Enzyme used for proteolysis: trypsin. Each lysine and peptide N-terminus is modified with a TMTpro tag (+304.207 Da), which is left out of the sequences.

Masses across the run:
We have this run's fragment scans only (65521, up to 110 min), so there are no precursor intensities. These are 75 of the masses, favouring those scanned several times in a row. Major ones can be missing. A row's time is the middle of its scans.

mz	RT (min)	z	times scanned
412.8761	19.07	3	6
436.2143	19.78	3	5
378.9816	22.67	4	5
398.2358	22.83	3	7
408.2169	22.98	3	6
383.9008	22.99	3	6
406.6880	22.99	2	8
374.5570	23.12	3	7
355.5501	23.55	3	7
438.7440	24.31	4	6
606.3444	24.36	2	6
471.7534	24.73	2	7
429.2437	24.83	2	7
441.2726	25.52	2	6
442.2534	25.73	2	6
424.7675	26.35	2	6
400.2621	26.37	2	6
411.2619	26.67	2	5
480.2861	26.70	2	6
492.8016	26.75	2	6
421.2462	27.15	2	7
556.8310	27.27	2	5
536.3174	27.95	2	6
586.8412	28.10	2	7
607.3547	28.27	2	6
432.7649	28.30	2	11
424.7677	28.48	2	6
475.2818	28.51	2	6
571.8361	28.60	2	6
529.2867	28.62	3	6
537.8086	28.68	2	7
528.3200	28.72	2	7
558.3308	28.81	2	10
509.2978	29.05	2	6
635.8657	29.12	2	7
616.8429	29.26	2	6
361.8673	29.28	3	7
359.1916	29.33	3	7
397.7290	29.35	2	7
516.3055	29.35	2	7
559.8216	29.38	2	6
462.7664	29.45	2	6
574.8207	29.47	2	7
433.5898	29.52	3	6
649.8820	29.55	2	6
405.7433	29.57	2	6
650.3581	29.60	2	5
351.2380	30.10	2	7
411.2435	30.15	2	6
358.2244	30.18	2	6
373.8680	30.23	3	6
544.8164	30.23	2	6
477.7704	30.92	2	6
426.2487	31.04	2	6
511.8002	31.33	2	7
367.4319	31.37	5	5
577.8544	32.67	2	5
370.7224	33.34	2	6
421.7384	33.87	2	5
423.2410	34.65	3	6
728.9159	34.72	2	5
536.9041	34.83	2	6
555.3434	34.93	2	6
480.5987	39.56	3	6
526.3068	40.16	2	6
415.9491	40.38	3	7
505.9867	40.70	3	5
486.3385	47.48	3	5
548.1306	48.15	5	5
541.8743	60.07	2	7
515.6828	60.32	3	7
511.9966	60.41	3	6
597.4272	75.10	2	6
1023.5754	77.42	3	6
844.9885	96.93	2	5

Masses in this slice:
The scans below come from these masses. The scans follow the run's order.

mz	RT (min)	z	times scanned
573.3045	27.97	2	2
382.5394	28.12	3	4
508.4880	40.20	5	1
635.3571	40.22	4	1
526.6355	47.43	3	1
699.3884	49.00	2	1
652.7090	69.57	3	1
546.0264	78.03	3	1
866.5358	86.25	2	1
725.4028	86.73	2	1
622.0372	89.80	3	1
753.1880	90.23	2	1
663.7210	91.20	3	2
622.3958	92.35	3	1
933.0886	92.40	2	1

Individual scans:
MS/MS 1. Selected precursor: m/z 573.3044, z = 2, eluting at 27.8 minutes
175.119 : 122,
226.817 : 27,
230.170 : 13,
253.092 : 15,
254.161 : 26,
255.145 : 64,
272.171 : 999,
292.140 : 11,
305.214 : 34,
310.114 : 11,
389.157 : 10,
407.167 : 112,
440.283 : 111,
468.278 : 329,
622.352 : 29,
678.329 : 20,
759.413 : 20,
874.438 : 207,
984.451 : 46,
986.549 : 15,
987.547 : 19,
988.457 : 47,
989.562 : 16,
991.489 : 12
Candidate sequences:
1) YPGHDPR [probable]
Assigned peaks: 175.119 [y1]; 272.171 [y2]; 678.329 [y6]; 468.278 [b1]; 622.352 [b3]; 759.413 [b4]; 874.438 [b5]; 254.161 [y2-H2O]; 255.145 [y2-NH3]; 440.283 [a1]; 253.092 [int. HD]; 292.140 [int. PGH]; 310.114 [int. GHD]; 407.167 [int. PGHD]; 305.214 [whole tag]

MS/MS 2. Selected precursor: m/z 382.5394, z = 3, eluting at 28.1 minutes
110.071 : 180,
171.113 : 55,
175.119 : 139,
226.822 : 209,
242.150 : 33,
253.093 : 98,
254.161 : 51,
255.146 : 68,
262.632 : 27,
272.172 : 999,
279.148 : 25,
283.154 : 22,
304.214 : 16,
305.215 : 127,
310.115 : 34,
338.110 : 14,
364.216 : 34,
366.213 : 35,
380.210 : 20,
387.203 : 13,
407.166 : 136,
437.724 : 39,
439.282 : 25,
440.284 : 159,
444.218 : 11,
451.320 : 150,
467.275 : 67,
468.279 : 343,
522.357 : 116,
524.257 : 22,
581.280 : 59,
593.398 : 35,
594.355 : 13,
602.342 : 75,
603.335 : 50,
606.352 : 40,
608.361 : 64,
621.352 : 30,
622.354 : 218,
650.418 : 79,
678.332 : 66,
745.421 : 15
Same neutral mass as scan 1, at another charge and at about the same time. Shared peaks include that scan's b1, b3, y1, y2 and y6.
Candidate sequences:
1) YPGHDPR [confident]
Assigned peaks: 175.119 [y1]; 272.172 [y2]; 387.203 [y3]; 524.257 [y4]; 262.632 [y4^2]; 581.280 [y5]; 678.332 [y6]; 468.279 [b1]; 622.354 [b3]; 380.210 [b4^2]; 437.724 [b5^2]; 254.161 [y2-H2O]; 255.146 [y2-NH3]; 440.284 [a1]; 594.355 [a3]; 253.093 [int. HD]; 310.115 [int. GHD]; 407.166 [int. PGHD]; 110.071 [Imm-H]; 305.215 [whole tag]

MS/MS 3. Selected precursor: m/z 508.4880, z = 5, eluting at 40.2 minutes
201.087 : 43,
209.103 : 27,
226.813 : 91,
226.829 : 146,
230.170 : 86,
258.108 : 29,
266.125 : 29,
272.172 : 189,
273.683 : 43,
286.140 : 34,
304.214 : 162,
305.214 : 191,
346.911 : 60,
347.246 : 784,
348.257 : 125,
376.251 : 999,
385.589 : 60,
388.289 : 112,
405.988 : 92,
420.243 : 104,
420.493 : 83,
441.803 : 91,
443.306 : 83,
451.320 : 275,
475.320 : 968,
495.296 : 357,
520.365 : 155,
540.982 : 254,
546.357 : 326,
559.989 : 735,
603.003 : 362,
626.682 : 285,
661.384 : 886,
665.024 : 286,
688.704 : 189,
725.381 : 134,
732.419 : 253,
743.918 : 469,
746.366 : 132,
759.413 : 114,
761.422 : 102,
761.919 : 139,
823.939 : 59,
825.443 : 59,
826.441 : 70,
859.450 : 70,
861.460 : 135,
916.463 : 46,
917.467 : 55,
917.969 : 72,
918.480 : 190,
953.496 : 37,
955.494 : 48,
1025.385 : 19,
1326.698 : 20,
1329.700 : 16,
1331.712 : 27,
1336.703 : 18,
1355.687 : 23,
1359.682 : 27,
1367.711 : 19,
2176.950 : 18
Candidate sequences:
1) AVADAEGHAEEDKRK [confident]
Assigned peaks: 451.320 [y1]; 304.214 [y2^2]; 520.365 [y3^2]; 347.246 [y3^3]; 385.589 [y4^3]; 495.296 [y7^3]; 540.982 [y8^3]; 559.989 [y9^3]; 603.003 [y10^3]; 626.682 [y11^3]; 665.024 [y12^3]; 688.704 [y13^3]; 376.251 [b1]; 475.320 [b2]; 546.357 [b3]; 661.384 [b4]; 732.419 [b5]; 861.460 [b6]; 918.480 [b7]; 348.257 [a1]; 201.087 [int. AE]; 209.103 [int. HA]; 258.108 [int. ADA]; 266.125 [int. GHA]; 286.140 [int. VAD]; 305.214 [whole tag]

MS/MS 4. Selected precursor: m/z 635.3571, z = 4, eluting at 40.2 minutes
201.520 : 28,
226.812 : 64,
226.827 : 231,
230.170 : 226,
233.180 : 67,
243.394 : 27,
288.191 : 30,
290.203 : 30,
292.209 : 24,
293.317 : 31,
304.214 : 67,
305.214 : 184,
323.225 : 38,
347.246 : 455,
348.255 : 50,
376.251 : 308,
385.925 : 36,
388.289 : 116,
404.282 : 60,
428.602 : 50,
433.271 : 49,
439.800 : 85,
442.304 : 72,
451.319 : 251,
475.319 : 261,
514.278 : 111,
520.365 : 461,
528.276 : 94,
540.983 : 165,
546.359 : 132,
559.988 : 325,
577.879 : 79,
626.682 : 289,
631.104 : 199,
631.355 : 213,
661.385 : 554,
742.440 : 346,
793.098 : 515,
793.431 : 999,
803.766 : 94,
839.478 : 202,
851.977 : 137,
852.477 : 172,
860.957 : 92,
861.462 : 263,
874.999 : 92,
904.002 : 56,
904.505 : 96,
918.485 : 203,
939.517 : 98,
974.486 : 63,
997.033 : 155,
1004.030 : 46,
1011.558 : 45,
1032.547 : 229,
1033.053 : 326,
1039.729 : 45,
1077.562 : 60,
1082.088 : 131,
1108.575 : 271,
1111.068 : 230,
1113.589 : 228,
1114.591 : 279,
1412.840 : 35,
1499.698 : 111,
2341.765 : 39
The same neutral mass as scan 3, at another charge and at about the same time. Shared peaks include scan 3's b7, y1, y2^2, y3^2, y3^3, y8^3, y9^3 and y11^3.
Candidate sequences:
1) AVADAEGHAEEDKRK [confident]
Assigned peaks: 451.319 [y1]; 304.214 [y2^2]; 1039.729 [y3]; 520.365 [y3^2]; 347.246 [y3^3]; 577.879 [y4^2]; 428.602 [y5^3]; 1412.840 [y6]; 742.440 [y7^2]; 540.983 [y8^3]; 839.478 [y9^2]; 559.988 [y9^3]; 904.002 [y10^2]; 939.517 [y11^2]; 626.682 [y11^3]; 997.033 [y12^2]; 1032.547 [y13^2]; 1082.088 [y14^2]; 376.251 [b1]; 475.319 [b2]; 546.359 [b3]; 661.385 [b4]; 861.462 [b6]; 918.485 [b7]; 528.276 [b8^2]; 1499.698 [b12]; 1108.575 [b9-H2O]; 348.255 [a1]; 631.104 [precursor-NH3^4]; 305.214 [whole tag]; 631.355 [precursor-NH3^4 iso1]; 904.505 [y10^2 iso1]; 1033.053 [y13^2 iso1]

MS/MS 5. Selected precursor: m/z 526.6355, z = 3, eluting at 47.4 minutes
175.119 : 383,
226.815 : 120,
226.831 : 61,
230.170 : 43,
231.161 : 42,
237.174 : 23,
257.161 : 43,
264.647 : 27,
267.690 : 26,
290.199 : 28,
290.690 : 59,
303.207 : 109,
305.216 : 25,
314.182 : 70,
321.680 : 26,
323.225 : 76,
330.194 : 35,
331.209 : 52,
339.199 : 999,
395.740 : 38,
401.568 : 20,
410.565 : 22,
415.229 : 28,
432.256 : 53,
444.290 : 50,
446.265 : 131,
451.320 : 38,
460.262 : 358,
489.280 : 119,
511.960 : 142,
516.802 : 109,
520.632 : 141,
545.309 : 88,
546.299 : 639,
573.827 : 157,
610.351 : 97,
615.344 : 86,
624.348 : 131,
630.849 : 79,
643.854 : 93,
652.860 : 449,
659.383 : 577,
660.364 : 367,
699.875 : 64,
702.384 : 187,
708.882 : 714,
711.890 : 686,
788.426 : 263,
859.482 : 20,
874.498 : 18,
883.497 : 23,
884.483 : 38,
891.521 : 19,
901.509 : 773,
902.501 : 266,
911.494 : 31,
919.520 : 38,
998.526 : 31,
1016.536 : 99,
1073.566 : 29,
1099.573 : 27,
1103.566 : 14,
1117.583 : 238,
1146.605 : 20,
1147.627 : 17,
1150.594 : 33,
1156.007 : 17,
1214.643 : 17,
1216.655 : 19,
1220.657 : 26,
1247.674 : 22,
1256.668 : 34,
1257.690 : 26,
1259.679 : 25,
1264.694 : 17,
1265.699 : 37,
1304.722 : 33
Candidate sequences:
1) RTDLELGGTGVR [confident]
Assigned peaks: 175.119 [y1]; 331.209 [y3]; 432.256 [y4]; 489.280 [y5]; 546.299 [y6]; 659.383 [y7]; 330.194 [y7^2]; 788.426 [y8]; 901.509 [y9]; 1016.536 [y10]; 1117.583 [y11]; 231.161 [b1^2]; 339.199 [b3^2]; 395.740 [b4^2]; 919.520 [b5]; 460.262 [b5^2]; 516.802 [b6^2]; 545.309 [b7^2]; 573.827 [b8^2]; 624.348 [b9^2]; 1304.722 [b10]; 652.860 [b10^2]; 257.161 [y2-NH3]; 314.182 [y3-NH3]; 415.229 [y4-NH3]; 264.647 [y6-H2O^2]; 321.680 [y7-NH3^2]; 883.497 [y9-H2O]; 884.483 [y9-NH3]; 998.526 [y10-H2O]; 1099.573 [y11-H2O]; 660.364 [b3-NH3]; 615.344 [b9-H2O^2]; 643.854 [b10-H2O^2]; 891.521 [a5]; 520.632 [precursor-H2O^3]; 305.216 [whole tag]

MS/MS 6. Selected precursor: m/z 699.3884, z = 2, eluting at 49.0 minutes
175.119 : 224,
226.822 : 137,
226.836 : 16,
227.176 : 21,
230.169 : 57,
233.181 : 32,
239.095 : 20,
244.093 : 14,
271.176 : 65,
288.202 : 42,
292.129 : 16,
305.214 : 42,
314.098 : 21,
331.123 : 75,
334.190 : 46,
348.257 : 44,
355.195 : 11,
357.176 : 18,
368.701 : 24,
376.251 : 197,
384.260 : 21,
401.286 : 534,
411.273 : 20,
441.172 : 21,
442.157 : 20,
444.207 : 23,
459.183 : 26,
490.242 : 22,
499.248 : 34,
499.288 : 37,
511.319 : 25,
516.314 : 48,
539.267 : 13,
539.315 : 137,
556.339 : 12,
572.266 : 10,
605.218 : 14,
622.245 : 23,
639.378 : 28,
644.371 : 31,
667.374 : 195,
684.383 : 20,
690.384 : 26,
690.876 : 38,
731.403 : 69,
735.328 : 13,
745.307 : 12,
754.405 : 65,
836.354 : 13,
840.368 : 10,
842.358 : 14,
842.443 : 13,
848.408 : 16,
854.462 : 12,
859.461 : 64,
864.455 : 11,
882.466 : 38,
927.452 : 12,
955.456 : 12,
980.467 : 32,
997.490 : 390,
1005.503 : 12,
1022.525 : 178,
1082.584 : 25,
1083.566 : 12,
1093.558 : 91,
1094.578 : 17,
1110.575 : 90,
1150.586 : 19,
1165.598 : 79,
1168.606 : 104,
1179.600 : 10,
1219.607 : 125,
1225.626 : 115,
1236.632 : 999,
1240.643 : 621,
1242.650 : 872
Candidate sequences:
1) AYQSQDIIR [confident]
Assigned peaks: 175.119 [y1]; 288.202 [y2]; 401.286 [y3]; 516.314 [y4]; 644.371 [y5]; 731.403 [y6]; 859.461 [y7]; 1022.525 [y8]; 376.251 [b1]; 539.315 [b2]; 667.374 [b3]; 754.405 [b4]; 882.466 [b5]; 997.490 [b6]; 1110.575 [b7]; 271.176 [y2-NH3]; 384.260 [y3-NH3]; 499.288 [y4-NH3]; 842.443 [y7-NH3]; 1005.503 [y8-NH3]; 864.455 [b5-H2O]; 980.467 [b6-NH3]; 348.257 [a1]; 511.319 [a2]; 639.378 [a3]; 854.462 [a5]; 1082.584 [a7]; 690.384 [precursor-H2O^2]; 690.876 [precursor-NH3^2]; 227.176 [int. II]; 244.093 [int. QD]; 292.129 [int. YQ]; 331.123 [int. SQD]; 357.176 [int. QDI]; 444.207 [int. SQDI]; 459.183 [int. QSQD]; 305.214 [whole tag]

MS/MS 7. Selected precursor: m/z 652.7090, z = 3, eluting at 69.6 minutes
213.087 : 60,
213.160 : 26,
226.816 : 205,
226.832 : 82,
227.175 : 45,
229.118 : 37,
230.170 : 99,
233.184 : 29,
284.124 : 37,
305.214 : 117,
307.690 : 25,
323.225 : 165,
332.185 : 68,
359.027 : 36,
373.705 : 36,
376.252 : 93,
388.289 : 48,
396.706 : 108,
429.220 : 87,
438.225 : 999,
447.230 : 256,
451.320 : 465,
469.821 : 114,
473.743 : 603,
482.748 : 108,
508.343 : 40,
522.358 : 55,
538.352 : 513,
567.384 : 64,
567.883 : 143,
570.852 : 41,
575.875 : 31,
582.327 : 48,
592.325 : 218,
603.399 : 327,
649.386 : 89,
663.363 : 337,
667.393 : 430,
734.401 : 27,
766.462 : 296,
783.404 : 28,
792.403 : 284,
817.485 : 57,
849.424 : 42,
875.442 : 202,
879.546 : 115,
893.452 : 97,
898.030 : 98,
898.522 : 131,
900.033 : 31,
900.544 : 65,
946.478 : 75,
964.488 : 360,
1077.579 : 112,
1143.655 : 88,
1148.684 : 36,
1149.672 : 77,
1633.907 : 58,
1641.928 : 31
Candidate sequences:
1) ATDAETALLVESK [confident]
Assigned peaks: 451.320 [y1]; 538.352 [y2]; 667.393 [y3]; 766.462 [y4]; 879.546 [y5]; 376.252 [b1]; 592.325 [b3]; 663.363 [b4]; 792.403 [b5]; 893.452 [b6]; 964.488 [b7]; 1077.579 [b8]; 649.386 [y3-H2O]; 875.442 [b6-H2O]; 946.478 [b7-H2O]; 213.160 [int. LV]; 227.175 [int. LL]; 229.118 [int. VE]; 305.214 [whole tag]

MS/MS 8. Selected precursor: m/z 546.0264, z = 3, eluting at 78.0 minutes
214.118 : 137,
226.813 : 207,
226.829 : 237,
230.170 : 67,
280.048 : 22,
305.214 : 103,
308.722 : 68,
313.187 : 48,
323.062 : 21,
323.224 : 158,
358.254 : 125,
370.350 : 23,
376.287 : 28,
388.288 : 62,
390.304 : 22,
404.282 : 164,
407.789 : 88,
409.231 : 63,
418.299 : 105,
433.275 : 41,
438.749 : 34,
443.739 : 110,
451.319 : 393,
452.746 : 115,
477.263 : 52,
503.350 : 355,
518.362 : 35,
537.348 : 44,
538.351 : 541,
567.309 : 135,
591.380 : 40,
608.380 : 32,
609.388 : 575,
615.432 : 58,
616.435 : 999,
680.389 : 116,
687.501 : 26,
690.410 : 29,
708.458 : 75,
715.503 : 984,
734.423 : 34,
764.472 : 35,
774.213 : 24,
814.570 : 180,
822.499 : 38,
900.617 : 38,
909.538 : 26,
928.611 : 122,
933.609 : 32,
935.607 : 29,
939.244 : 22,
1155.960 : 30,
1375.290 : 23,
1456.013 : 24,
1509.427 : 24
Candidate sequences:
1) VVLVVNVASK [confident]
Assigned peaks: 451.319 [y1]; 538.351 [y2]; 609.388 [y3]; 708.458 [y4]; 822.499 [y5]; 404.282 [b1]; 503.350 [b2]; 616.435 [b3]; 715.503 [b4]; 814.570 [b5]; 928.611 [b6]; 591.380 [y3-H2O]; 608.380 [y9-NH3^2]; 376.287 [a1]; 900.617 [a6]; 214.118 [int. VN]; 313.187 [int. VVN]; 305.214 [whole tag]

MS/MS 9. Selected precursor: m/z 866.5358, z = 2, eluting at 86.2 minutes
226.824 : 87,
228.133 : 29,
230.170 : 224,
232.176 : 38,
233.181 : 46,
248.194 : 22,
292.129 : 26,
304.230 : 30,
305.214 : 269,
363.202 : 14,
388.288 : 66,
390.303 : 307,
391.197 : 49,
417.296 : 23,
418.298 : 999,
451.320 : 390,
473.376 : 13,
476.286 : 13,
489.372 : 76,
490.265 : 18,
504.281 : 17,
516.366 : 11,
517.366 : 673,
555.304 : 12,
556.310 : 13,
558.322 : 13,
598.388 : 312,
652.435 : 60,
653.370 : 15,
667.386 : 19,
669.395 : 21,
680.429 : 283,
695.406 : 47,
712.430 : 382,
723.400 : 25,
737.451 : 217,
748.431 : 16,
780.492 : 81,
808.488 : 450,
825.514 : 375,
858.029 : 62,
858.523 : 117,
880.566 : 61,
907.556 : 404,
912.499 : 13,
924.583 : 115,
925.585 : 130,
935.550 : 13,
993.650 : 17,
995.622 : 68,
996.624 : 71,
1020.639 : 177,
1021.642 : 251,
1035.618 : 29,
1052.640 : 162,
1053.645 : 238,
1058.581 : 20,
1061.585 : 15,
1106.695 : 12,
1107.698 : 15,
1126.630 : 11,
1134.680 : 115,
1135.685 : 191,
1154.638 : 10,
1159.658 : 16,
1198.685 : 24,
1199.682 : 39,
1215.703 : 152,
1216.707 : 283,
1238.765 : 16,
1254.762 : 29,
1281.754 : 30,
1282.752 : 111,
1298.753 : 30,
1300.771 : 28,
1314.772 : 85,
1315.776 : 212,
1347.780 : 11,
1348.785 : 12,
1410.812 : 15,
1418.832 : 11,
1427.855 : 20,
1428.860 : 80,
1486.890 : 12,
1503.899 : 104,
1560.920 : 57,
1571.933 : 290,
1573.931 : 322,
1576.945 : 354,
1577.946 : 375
Candidate sequences:
1) LVYGAVLNFK [confident]
Assigned peaks: 451.320 [y1]; 598.388 [y2]; 712.430 [y3]; 825.514 [y4]; 924.583 [y5]; 995.622 [y6]; 1052.640 [y7]; 1215.703 [y8]; 1314.772 [y9]; 418.298 [b1]; 517.366 [b2]; 680.429 [b3]; 737.451 [b4]; 808.488 [b5]; 907.556 [b6]; 1020.639 [b7]; 1134.680 [b8]; 1281.754 [b9]; 695.406 [y3-NH3]; 1035.618 [y7-NH3]; 1198.685 [y8-NH3]; 390.303 [a1]; 489.372 [a2]; 652.435 [a3]; 780.492 [a5]; 1106.695 [a8]; 858.029 [precursor-NH3^2]; 228.133 [int. LN]; 292.129 [int. YGA]; 391.197 [int. VYGA]; 305.214 [whole tag]; 925.585 [y5 iso1]; 996.624 [y6 iso1]; 1107.698 [a8 iso1]

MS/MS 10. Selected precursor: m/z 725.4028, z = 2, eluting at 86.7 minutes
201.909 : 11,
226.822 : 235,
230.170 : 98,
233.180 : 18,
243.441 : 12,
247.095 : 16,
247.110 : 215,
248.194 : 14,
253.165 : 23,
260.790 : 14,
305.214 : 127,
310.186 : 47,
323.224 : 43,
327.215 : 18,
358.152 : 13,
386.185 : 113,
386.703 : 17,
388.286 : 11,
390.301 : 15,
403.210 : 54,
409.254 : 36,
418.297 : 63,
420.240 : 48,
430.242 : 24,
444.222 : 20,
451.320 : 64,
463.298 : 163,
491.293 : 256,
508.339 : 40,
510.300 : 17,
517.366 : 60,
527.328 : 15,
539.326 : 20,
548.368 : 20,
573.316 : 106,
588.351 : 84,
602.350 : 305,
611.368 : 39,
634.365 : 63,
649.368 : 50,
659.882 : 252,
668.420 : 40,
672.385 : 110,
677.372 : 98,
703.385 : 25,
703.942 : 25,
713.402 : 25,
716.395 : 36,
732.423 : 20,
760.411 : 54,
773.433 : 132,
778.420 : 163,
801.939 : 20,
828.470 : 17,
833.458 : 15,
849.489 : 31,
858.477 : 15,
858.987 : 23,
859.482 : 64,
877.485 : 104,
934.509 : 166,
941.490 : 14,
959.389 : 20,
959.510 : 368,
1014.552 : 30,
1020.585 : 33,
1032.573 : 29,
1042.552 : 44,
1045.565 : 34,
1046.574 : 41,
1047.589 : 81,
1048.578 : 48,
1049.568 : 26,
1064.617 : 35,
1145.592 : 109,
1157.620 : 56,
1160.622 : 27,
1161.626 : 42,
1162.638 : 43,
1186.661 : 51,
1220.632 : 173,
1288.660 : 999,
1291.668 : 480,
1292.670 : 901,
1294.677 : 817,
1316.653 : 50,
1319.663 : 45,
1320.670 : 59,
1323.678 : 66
Candidate sequences:
1) WWTVGIRPM [confident]
Assigned peaks: 247.110 [y2]; 403.210 [y3]; 573.316 [y5]; 672.385 [y6]; 773.433 [y7]; 959.510 [y8]; 491.293 [b1]; 677.372 [b2]; 778.420 [b3]; 877.485 [b4]; 934.509 [b5]; 1047.589 [b6]; 602.350 [b7^2]; 386.185 [y3-NH3]; 760.411 [b3-H2O]; 859.482 [b4-H2O]; 1186.661 [b7-NH3]; 463.298 [a1]; 849.489 [a4]; 716.395 [precursor-H2O^2]; 327.215 [int. GIR]; 444.222 [int. WTVG]; 305.214 [whole tag]

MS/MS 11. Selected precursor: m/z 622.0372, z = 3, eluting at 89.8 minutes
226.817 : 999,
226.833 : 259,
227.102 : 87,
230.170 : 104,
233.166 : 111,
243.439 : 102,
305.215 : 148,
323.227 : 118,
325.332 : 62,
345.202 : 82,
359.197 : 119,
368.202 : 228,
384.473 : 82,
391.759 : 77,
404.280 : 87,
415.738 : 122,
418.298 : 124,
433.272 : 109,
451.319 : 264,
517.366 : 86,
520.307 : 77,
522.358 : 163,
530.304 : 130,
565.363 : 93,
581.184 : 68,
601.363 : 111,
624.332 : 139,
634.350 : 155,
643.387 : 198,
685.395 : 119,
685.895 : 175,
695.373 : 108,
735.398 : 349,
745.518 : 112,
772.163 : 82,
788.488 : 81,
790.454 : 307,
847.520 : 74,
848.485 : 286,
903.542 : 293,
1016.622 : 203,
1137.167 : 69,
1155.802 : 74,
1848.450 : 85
Candidate sequences:
1) QSNTLLIFINQIR [confident]
Assigned peaks: 530.304 [y4]; 643.387 [y5]; 790.454 [y6]; 903.542 [y7]; 1016.622 [y8]; 565.363 [y9^2]; 433.272 [b1]; 520.307 [b2]; 634.350 [b3]; 735.398 [b4]; 848.485 [b5]; 305.215 [whole tag]

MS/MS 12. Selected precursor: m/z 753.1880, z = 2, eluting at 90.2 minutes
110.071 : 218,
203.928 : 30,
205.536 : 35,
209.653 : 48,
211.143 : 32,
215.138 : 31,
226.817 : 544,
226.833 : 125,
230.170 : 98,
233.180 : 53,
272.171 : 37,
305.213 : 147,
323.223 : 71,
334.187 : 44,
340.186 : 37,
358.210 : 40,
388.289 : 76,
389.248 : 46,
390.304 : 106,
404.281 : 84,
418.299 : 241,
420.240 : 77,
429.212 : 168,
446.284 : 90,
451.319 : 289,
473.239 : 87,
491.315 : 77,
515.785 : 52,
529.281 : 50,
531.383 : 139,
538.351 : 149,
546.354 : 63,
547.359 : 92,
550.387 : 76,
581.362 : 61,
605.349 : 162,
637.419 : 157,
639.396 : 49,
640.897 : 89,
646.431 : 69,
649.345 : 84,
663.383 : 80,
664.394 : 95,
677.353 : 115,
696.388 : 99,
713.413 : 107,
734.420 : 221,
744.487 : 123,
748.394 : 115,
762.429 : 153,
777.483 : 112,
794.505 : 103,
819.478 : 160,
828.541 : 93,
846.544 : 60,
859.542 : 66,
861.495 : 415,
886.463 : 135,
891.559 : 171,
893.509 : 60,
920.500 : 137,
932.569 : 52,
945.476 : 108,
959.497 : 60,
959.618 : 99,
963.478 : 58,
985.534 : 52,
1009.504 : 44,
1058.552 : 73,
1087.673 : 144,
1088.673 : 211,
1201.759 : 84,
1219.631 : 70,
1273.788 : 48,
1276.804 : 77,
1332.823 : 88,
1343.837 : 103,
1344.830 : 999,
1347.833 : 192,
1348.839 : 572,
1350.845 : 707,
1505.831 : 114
Candidate sequences: unassigned

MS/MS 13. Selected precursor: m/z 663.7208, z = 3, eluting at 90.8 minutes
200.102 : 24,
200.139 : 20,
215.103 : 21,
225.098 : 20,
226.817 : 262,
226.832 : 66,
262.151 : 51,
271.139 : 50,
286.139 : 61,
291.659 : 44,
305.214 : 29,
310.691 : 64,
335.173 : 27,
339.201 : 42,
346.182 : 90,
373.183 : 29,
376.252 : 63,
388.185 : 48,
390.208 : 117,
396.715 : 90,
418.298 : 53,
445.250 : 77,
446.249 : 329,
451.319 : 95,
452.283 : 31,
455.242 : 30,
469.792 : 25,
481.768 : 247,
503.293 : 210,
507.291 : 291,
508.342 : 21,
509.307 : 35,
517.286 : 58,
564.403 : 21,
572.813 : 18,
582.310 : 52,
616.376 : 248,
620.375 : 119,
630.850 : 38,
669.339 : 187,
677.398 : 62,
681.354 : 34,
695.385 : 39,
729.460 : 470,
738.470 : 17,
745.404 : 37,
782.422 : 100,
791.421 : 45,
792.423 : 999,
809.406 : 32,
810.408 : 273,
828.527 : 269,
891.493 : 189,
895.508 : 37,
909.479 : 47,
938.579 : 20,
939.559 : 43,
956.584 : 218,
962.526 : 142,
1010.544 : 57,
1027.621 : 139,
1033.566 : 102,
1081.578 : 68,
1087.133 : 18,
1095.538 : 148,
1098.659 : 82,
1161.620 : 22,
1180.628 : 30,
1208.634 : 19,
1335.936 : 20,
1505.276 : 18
Candidate sequences:
1) AMLGDVAAQVLLLQSR [confident]
Assigned peaks: 262.151 [y2]; 390.208 [y3]; 503.293 [y4]; 616.376 [y5]; 729.460 [y6]; 828.527 [y7]; 956.584 [y8]; 1027.621 [y9]; 1098.659 [y10]; 376.252 [b1]; 507.291 [b2]; 620.375 [b3]; 677.398 [b4]; 792.423 [b5]; 891.493 [b6]; 962.526 [b7]; 1033.566 [b8]; 1161.620 [b9]; 373.183 [y3-NH3]; 938.579 [y8-H2O]; 939.559 [y8-NH3]; 469.792 [y8-H2O^2]; 200.102 [int. AQ]; 215.103 [int. DV]; 271.139 [int. AAQ]; 286.139 [int. LGD]; 305.214 [whole tag]

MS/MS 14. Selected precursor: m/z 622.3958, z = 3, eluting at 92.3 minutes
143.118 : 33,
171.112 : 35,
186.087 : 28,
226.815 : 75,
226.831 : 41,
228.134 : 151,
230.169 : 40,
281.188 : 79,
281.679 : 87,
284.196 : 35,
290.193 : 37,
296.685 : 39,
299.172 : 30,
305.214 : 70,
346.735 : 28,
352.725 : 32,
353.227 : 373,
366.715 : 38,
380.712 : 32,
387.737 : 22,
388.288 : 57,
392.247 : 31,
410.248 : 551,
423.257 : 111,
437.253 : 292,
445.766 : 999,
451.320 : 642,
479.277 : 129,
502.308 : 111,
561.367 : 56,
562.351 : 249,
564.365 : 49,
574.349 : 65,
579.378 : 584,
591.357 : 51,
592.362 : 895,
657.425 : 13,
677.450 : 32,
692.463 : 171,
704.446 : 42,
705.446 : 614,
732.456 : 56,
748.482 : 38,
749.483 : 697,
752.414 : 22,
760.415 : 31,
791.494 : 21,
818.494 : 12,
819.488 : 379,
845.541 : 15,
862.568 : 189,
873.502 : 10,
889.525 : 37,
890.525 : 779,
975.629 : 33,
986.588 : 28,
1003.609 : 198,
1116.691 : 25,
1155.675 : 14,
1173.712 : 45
Candidate sequences:
1) SSLLNALLGLQK [confident]
Assigned peaks: 451.320 [y1]; 579.378 [y2]; 290.193 [y2^2]; 692.463 [y3]; 346.735 [y3^2]; 749.483 [y4]; 862.568 [y5]; 392.247 [b1]; 479.277 [b2]; 592.362 [b3]; 705.446 [b4]; 819.488 [b5]; 890.525 [b6]; 1003.609 [b7]; 1116.691 [b8]; 1173.712 [b9]; 561.367 [y2-H2O]; 562.351 [y2-NH3]; 281.679 [y2-NH3^2]; 732.456 [y4-NH3]; 845.541 [y5-NH3]; 574.349 [b3-H2O]; 873.502 [b6-NH3]; 986.588 [b7-NH3]; 564.365 [a3]; 677.450 [a4]; 791.494 [a5]; 143.118 [int. LG-CO]; 171.112 [int. LG]; 186.087 [int. NA]; 228.134 [int. LN]; 284.196 [int. LLG]; 299.172 [int. LNA]; 305.214 [whole tag]

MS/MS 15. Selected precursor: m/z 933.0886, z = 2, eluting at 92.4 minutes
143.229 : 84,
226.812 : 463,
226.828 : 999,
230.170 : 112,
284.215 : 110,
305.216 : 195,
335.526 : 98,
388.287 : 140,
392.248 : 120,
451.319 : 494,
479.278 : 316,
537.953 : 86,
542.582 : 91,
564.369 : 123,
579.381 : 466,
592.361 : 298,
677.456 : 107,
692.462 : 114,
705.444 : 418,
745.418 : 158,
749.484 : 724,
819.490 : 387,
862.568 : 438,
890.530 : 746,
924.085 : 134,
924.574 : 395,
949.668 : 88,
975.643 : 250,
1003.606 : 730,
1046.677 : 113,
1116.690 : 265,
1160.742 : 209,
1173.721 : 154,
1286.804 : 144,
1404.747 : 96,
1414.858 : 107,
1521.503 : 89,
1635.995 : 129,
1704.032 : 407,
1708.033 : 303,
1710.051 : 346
The same neutral mass as scan 14, in a different charge state and at about the same time. Recurring here: that scan's b7, b8, b9, y1, y2, y3, y4 and y5.
Candidate sequences:
1) SSLLNALLGLQK [confident]
Assigned peaks: 451.319 [y1]; 579.381 [y2]; 692.462 [y3]; 749.484 [y4]; 862.568 [y5]; 975.643 [y6]; 1046.677 [y7]; 1160.742 [y8]; 392.248 [b1]; 479.278 [b2]; 592.361 [b3]; 705.444 [b4]; 819.490 [b5]; 890.530 [b6]; 1003.606 [b7]; 1116.690 [b8]; 1173.721 [b9]; 1286.804 [b10]; 1414.858 [b11]; 564.369 [a3]; 677.456 [a4]; 924.085 [precursor-H2O^2]; 924.574 [precursor-NH3^2]; 305.216 [whole tag]

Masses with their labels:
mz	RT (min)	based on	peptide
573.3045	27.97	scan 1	YPGHDPR
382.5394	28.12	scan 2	YPGHDPR
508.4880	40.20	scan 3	AVADAEGHAEEDKRK
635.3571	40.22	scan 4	AVADAEGHAEEDKRK
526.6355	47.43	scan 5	RTDLELGGTGVR
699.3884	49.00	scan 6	AYQSQDIIR
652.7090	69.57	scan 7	ATDAETALLVESK
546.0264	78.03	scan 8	VVLVVNVASK
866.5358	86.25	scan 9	LVYGAVLNFK
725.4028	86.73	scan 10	WWTVGIRPM
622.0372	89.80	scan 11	QSNTLLIFINQIR
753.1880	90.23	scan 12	not assigned
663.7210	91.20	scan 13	AMLGDVAAQVLLLQSR
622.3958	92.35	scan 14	SSLLNALLGLQK
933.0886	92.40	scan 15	SSLLNALLGLQK